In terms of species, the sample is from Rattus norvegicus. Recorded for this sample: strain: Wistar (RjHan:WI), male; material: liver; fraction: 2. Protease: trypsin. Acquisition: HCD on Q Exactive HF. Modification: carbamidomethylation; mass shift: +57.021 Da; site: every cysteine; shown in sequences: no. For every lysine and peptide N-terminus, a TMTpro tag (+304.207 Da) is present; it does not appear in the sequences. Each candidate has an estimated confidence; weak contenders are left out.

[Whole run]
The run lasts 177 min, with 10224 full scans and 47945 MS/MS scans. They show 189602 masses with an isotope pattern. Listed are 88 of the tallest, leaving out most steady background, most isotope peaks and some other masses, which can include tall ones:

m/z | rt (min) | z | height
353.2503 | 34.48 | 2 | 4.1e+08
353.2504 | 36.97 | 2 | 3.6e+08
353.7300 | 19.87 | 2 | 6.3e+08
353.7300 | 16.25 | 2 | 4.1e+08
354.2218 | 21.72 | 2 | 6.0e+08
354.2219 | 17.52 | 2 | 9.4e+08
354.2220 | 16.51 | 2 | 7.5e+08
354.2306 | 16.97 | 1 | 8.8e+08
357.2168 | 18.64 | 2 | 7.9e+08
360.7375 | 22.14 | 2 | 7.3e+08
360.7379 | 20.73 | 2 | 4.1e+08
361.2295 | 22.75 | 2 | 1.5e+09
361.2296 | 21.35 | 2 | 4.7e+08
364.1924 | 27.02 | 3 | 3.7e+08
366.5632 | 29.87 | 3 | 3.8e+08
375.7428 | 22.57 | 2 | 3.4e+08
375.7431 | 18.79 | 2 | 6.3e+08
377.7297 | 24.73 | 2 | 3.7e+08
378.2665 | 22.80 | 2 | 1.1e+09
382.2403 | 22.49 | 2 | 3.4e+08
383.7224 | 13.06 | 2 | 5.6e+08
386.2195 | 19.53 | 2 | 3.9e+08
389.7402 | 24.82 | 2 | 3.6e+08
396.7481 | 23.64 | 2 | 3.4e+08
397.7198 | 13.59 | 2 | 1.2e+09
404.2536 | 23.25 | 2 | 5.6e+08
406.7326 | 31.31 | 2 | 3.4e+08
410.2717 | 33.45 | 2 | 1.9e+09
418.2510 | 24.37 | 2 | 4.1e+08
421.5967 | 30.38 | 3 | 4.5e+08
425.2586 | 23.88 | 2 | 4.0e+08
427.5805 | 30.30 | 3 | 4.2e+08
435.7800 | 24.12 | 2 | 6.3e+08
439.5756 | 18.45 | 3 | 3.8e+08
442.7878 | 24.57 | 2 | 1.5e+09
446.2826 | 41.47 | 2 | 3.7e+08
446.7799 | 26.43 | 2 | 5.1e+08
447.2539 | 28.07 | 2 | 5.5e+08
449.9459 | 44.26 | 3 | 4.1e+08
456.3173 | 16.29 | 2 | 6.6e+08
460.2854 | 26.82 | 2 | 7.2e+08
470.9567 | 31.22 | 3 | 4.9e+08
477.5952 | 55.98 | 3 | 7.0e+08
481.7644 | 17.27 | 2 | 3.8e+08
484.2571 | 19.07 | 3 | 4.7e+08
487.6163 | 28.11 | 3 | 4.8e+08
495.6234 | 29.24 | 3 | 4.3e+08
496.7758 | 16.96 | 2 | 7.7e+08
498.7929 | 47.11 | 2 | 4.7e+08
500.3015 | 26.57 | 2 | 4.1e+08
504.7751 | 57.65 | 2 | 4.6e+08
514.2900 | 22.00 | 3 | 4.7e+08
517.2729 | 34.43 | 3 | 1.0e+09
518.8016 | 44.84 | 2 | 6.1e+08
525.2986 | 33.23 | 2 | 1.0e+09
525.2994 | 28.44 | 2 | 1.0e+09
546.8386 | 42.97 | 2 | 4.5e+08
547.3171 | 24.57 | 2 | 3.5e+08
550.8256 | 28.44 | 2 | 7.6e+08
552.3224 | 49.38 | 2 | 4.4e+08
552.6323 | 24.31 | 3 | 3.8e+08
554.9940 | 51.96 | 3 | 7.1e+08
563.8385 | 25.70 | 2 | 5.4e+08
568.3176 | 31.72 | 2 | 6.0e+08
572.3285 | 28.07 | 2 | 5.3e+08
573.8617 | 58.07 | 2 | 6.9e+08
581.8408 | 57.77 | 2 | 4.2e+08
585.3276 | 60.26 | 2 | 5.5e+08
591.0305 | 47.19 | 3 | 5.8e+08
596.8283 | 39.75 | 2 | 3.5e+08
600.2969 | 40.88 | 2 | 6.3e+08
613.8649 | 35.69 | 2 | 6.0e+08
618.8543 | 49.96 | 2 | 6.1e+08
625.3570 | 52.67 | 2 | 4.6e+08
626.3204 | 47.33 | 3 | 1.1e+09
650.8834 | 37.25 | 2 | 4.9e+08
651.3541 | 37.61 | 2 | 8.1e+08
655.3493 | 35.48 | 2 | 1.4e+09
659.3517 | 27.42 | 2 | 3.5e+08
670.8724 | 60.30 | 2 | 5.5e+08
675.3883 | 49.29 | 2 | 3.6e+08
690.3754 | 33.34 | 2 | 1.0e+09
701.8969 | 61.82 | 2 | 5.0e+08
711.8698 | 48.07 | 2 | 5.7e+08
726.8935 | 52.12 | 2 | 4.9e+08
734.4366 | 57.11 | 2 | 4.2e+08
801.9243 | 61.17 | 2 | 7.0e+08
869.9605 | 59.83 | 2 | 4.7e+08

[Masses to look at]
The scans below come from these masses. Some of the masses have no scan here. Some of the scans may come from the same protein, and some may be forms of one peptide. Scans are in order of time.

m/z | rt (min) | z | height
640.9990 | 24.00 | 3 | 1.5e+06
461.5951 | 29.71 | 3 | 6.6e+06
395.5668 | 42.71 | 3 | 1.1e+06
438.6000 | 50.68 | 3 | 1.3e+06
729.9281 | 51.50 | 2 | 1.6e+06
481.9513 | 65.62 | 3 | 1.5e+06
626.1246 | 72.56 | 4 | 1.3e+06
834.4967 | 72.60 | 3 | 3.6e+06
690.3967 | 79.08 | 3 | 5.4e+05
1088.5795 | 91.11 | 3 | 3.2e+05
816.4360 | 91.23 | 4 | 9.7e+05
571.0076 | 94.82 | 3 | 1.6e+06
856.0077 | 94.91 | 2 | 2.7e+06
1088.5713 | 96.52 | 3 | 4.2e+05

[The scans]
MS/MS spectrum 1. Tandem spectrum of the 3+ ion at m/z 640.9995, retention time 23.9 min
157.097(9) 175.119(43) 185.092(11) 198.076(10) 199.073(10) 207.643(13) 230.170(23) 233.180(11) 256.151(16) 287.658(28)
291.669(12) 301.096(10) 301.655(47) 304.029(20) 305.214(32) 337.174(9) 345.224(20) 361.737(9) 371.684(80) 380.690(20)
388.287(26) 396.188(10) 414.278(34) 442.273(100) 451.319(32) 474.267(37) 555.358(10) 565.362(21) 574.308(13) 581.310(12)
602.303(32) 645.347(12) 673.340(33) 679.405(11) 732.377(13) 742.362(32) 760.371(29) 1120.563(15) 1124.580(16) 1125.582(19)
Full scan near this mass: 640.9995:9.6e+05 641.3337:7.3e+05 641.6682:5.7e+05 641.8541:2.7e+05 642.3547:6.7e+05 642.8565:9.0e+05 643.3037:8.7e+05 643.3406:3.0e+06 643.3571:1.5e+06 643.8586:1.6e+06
Interpretation: HCASPPSNSNNK
Conf.: very high, 99%
Protein: Sterol-4-alpha-carboxylate 3-dehydrogenase, decarboxylating (Nsdhl, Q5PPL3)
Assignments: b1 = 442.273; b4-H2O(2+) = 371.684; b2(2+) = 301.655; a1 = 414.278; b3 = 673.340; b4-H2O = 742.362; b2 = 602.303; y1 = 451.319; cleaved tag = 305.214; b4 = 760.371; y2 = 565.362; b4(2+) = 380.690; a2 = 574.308; a4 = 732.377; y8(2+) = 581.310; a3 = 645.347; SP internal = 185.092; y3 = 679.405; PPSN internal = 396.188; b3(2+) = 337.174; SP-CO internal = 157.097

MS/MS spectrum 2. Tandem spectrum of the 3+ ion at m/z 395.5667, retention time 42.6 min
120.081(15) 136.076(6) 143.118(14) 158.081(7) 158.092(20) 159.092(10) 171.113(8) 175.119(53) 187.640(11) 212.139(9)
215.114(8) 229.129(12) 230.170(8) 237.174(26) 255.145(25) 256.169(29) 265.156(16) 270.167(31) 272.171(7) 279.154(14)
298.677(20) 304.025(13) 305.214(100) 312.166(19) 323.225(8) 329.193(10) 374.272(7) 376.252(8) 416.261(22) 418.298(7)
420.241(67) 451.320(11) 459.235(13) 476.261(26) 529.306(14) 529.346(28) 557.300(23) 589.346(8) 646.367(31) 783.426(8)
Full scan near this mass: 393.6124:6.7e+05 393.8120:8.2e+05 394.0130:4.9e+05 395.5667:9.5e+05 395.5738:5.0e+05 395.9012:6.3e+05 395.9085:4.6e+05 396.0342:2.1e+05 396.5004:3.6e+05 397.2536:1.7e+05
Interpretation: PHGIFGPR
Conf.: very high, 99%
Protein: Sterol-4-alpha-carboxylate 3-dehydrogenase, decarboxylating (Nsdhl, Q5PPL3)
Assignments: cleaved tag = 305.214; y1 = 175.119; y6 = 646.367; b2(2+) = 270.167; y4 = 476.261; y2-NH3 = 255.145; b3(2+) = 298.677; y1-NH3 = 158.092; y3-NH3 = 312.166; Imm-F = 120.081; y4-NH3 = 459.235; y3 = 329.193; y7 = 783.426; y5 = 589.346; a1 = 374.272; y2 = 272.171

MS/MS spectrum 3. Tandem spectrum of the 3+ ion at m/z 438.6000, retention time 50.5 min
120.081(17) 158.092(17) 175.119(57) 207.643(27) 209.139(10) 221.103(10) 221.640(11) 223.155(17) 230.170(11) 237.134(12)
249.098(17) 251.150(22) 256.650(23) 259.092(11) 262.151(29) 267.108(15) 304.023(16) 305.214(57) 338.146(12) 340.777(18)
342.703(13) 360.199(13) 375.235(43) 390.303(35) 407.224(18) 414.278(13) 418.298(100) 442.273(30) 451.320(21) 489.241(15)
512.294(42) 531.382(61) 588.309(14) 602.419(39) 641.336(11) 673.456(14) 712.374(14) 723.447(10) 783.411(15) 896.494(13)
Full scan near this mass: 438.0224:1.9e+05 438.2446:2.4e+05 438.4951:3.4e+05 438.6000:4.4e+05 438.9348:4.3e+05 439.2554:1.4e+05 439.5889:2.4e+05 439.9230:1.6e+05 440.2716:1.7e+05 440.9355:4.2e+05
Interpretation: ILAAEHLSR
Conf.: very high, 99%
Protein: Sterol-4-alpha-carboxylate 3-dehydrogenase, decarboxylating (Nsdhl, Q5PPL3)
Assignments: b1 = 418.298; b2 = 531.382; cleaved tag = 305.214; y1 = 175.119; y3 = 375.235; y4 = 512.294; b3 = 602.419; a1 = 390.303; y2 = 262.151; y4(2+) = 256.650; HL internal = 251.150; EH-H2O internal = 249.098; y1-NH3 = 158.092; HL-CO internal = 223.155; y7 = 783.411; EH internal = 267.108; y6 = 712.374; b4 = 673.456; y8 = 896.494; AEH internal = 338.146; y5 = 641.336

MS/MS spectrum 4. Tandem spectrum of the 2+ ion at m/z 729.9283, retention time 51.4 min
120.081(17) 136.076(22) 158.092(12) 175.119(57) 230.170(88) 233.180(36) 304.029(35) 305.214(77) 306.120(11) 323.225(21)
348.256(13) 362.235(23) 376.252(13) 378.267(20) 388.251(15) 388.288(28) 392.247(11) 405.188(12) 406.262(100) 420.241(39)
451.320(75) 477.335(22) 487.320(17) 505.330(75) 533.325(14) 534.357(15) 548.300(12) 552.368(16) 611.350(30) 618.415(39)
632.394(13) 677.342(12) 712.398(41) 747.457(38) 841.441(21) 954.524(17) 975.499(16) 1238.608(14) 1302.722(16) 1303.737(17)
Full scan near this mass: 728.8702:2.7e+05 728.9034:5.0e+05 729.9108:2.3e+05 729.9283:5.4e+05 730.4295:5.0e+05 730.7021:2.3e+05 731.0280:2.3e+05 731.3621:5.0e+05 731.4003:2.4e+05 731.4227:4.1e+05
Interpretation: TVIETCK
Conf.: very high, 99%
Protein: Sterol-4-alpha-carboxylate 3-dehydrogenase, decarboxylating (Nsdhl, Q5PPL3)
Assignments: b1 = 406.262; cleaved tag = 305.214; y1 = 451.320; b2 = 505.330; y3 = 712.398; b3 = 618.415; b4 = 747.457; y2 = 611.350; a2 = 477.335; y4 = 841.441; a1 = 378.267; y5 = 954.524; b2-H2O = 487.320

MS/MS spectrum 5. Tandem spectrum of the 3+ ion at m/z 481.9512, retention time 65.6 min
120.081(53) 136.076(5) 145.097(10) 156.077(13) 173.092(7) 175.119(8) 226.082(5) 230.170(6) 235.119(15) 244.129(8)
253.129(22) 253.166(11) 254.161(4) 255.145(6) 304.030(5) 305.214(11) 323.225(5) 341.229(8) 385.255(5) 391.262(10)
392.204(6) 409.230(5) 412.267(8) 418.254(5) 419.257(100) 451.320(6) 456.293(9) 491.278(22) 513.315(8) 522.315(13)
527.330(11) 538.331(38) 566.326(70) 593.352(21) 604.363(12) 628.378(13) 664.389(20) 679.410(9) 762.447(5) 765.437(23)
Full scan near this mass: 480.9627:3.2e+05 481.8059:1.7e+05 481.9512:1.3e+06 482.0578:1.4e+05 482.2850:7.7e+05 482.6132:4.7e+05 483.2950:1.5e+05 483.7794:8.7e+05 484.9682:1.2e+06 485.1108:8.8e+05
Interpretation: NFLTAAIRPH
Conf.: very high, 99%
Protein: Sterol-4-alpha-carboxylate 3-dehydrogenase, decarboxylating (Nsdhl, Q5PPL3)
Assignments: b1 = 419.257; b2 = 566.326; Imm-F = 120.081; a2 = 538.331; y7 = 765.437; y2 = 253.129; y5 = 593.352; y6 = 664.389; y2-H2O = 235.119; y4 = 522.315; y1 = 156.077; cleaved tag = 305.214; a1 = 391.262; TA-CO internal = 145.097; b3 = 679.410; AIR internal = 341.229; TAA internal = 244.129; AAIR internal = 412.267; TA internal = 173.092; y3-NH3 = 392.204; b4-H2O = 762.447; y3 = 409.230; RP internal = 254.161

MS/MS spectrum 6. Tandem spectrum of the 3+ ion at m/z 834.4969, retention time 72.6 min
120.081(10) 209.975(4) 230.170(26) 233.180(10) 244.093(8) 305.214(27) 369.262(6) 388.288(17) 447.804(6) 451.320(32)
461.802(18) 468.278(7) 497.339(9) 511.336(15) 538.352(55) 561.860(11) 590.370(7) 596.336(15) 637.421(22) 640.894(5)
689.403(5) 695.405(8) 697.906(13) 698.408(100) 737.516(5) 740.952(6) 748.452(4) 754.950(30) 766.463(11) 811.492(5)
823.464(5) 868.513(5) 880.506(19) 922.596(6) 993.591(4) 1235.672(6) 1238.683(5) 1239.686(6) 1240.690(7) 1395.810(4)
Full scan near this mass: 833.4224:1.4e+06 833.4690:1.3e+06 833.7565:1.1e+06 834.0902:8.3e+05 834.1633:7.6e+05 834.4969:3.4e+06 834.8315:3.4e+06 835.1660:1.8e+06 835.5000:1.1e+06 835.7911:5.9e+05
Interpretation: KGQVTGTDLINEVSK
Conf.: very high, 99%
Protein: Sterol-4-alpha-carboxylate 3-dehydrogenase, decarboxylating (Nsdhl, Q5PPL3)
Assignments: b8(2+) = 698.408; y2 = 538.352; y1 = 451.320; b9(2+) = 754.950; cleaved tag = 305.214; y3 = 637.421; y5 = 880.506; b3(2+) = 461.802; b4(2+) = 511.336; y4 = 766.463; b5(2+) = 561.860; NE internal = 244.093; b6(2+) = 590.370; b3 = 922.596; b1(2+) = 369.262; b7(2+) = 640.894; b1 = 737.516; b8-H2O(2+) = 689.403; b11(2+) = 868.513; b10(2+) = 811.492; b8 = 1395.810; y6 = 993.591; y4-H2O = 748.452

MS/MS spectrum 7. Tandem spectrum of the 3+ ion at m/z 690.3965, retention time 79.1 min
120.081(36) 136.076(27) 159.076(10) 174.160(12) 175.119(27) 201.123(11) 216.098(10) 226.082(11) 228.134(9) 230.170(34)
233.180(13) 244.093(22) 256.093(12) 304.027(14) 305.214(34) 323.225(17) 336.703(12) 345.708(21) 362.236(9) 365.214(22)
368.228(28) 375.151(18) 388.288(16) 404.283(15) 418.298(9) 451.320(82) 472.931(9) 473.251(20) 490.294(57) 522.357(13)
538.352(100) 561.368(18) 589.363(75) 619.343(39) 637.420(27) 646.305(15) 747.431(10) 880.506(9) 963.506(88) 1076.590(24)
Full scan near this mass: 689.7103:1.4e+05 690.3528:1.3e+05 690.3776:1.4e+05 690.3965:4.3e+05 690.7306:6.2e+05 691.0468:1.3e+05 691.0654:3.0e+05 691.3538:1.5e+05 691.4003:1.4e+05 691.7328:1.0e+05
Relative to scan 6, the neutral mass is about 432.30 Da lighter. The peaks in common include scan 6's y1, y2, y3 and y5. Moved by the same mass: that scan's b3 to 490.294 (b2 here), b8 to 963.506 (b7 here).
Interpretation: GQVTGTDLINEVSK
Conf.: very high, 99%
Protein: Sterol-4-alpha-carboxylate 3-dehydrogenase, decarboxylating (Nsdhl, Q5PPL3)
Assignments: y2 = 538.352; b7 = 963.506; y1 = 451.320; b3 = 589.363; b2 = 490.294; cleaved tag = 305.214; y3 = 637.420; b8 = 1076.590; NE internal = 244.093; a3 = 561.368; TGTD internal = 375.151; NE-H2O internal = 226.082; VT internal = 201.123; NE-CO internal = 216.098; b5 = 747.431; TG internal = 159.076; b1 = 362.236; y5 = 880.506; QV internal = 228.134

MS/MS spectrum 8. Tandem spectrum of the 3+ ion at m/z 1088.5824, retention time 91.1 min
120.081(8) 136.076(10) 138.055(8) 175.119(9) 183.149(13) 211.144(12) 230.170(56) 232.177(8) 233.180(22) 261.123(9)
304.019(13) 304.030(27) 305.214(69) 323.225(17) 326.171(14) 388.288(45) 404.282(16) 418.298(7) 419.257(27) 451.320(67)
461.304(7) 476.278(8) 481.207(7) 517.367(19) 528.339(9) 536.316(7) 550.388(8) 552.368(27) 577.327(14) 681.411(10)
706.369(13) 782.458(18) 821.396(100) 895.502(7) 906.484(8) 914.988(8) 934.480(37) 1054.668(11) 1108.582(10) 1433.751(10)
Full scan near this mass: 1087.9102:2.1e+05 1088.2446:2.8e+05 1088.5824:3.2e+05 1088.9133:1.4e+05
Interpretation: NGTEDLPYAMKPIDYYTETK as its M+2 isotope
Conf.: very high, 99%
Protein: Sterol-4-alpha-carboxylate 3-dehydrogenase, decarboxylating (Nsdhl, Q5PPL3)
Assignments: b5 = 821.396; cleaved tag = 305.214; y1 = 451.320; b6 = 934.480; y2 = 552.368; b1 = 419.257; y4 = 782.458; b3 = 577.327; DLP internal = 326.171; LP-CO internal = 183.149; b4 = 706.369; LP internal = 211.144; y3 = 681.411; y9 = 1433.751; Imm-Y = 136.076; y6 = 1108.582; PY internal = 261.123; b11(2+) = 914.988; b2 = 476.278; b11-NH3(2+) = 906.484; PYAMK internal = 895.502

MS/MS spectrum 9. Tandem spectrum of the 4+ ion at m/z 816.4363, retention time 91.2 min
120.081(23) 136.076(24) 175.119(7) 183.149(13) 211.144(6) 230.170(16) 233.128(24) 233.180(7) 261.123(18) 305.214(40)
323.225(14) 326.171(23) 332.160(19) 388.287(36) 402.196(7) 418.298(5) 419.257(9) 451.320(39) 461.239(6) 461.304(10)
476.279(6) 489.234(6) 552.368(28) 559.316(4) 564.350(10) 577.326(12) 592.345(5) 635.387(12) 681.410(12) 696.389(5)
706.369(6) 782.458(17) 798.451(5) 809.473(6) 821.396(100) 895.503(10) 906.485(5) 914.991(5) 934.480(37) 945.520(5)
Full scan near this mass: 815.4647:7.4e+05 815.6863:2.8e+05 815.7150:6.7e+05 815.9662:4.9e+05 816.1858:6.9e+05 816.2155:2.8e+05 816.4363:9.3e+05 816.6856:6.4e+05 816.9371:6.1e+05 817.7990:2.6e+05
Interpretation: NGTEDLPYAMKPIDYYTETK as its M+1 isotope
Conf.: very high, 99%
Protein: Sterol-4-alpha-carboxylate 3-dehydrogenase, decarboxylating (Nsdhl, Q5PPL3)
Assignments: b5 = 821.396; cleaved tag = 305.214; y1 = 451.320; b6 = 934.480; y2 = 552.368; PY-CO internal = 233.128; Imm-Y = 136.076; DLP internal = 326.171; PYA internal = 332.160; PY internal = 261.123; y4 = 782.458; LP-CO internal = 183.149; b3 = 577.326; AMK internal = 635.387; y3 = 681.410; MK internal = 564.350; PYAMK internal = 895.503; b1 = 419.257; b4 = 706.369; b2 = 476.279; DLPY internal = 489.234; LP internal = 211.144; b11-NH3(2+) = 906.485; b11(2+) = 914.991; y5 = 945.520; YAMK internal = 798.451; b3-H2O = 559.316

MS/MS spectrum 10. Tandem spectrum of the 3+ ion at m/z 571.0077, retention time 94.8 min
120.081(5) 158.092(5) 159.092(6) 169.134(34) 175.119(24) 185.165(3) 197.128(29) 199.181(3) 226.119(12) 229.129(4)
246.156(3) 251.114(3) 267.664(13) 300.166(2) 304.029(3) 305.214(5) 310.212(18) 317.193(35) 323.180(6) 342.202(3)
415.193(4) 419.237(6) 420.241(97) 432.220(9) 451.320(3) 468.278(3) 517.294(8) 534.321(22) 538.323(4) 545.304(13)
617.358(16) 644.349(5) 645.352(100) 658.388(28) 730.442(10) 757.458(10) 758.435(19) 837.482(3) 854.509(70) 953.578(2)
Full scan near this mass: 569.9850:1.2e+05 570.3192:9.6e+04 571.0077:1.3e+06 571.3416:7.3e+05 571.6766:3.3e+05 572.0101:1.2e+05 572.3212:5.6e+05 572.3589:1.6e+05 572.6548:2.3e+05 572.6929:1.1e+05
Interpretation: DPQLVPVLIDAAR
Conf.: very high, 99%
Protein: Sterol-4-alpha-carboxylate 3-dehydrogenase, decarboxylating (Nsdhl, Q5PPL3)
Assignments: b3 = 645.352; b1 = 420.241; y8 = 854.509; y3 = 317.193; VP-CO internal = 169.134; VP internal = 197.128; y6 = 658.388; y1 = 175.119; b4 = 758.435; LVP internal = 310.212; a3 = 617.358; y5 = 545.304; PQ internal = 226.119; a4 = 730.442; y7 = 757.458; y4 = 432.220; b2 = 517.294; y1-NH3 = 158.092; cleaved tag = 305.214; PVLID internal = 538.323; y2-NH3 = 229.129; y4-NH3 = 415.193; LID internal = 342.202; y2 = 246.156; y8-NH3 = 837.482; y3-NH3 = 300.166; y9 = 953.578

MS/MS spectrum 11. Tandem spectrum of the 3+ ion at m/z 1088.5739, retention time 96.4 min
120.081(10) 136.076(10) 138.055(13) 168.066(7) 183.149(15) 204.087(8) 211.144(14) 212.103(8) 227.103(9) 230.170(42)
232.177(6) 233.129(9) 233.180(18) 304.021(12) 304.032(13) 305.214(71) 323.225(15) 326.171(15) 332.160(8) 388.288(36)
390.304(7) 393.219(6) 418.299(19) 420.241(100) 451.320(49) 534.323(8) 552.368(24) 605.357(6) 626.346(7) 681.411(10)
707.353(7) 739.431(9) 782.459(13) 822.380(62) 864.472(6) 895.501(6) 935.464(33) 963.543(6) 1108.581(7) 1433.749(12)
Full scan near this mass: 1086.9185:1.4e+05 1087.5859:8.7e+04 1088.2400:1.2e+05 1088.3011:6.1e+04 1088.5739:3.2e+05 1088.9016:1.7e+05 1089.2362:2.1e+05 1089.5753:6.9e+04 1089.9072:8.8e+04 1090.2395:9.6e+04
Interpretation: N[+0.9840]GTEDLPYAMKPIDYYTETK as its M+1 isotope
Conf.: high, 85%
Alternatives: something else, very low, 15%
Protein: Sterol-4-alpha-carboxylate 3-dehydrogenase, decarboxylating (Nsdhl, Q5PPL3)
Assignments: b1 = 420.241; cleaved tag = 305.214; b5 = 822.380; y1 = 451.320; b6 = 935.464; y2 = 552.368; DLP internal = 326.171; LP-CO internal = 183.149; LP internal = 211.144; y4 = 782.459; y9 = 1433.749; y3 = 681.411; Imm-Y = 136.076; PYA internal = 332.160; b4 = 707.353; y6 = 1108.581; PYAMK internal = 895.501

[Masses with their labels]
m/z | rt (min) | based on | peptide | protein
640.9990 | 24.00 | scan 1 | HCASPPSNSNNK | Nsdhl
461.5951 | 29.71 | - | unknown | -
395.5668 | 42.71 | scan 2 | PHGIFGPR | Nsdhl
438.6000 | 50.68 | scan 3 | ILAAEHLSR | Nsdhl
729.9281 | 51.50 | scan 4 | TVIETCK | Nsdhl
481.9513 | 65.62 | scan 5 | NFLTAAIRPH | Nsdhl
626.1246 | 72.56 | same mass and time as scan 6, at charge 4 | KGQVTGTDLINEVSK | Nsdhl
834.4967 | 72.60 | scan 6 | KGQVTGTDLINEVSK | Nsdhl
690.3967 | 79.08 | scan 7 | GQVTGTDLINEVSK | Nsdhl
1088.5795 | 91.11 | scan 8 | NGTEDLPYAMKPIDYYTETK as its M+2 isotope | Nsdhl
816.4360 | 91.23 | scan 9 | NGTEDLPYAMKPIDYYTETK as its M+1 isotope | Nsdhl
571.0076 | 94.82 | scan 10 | DPQLVPVLIDAAR | Nsdhl
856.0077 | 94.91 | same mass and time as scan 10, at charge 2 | DPQLVPVLIDAAR | Nsdhl
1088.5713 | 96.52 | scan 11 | N[+0.9840]GTEDLPYAMKPIDYYTETK as its M+1 isotope | Nsdhl

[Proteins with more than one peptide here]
- Scans 1, 2, 3, 4, 5, 6, 7, 8, 9, 10 and 11: 9 peptides of Sterol-4-alpha-carboxylate 3-dehydrogenase, decarboxylating (Nsdhl, Q5PPL3). These scans cover residues 11-25, 92-103, 116-122, 146-165, 181-209 and 237-245 of its 362 residues.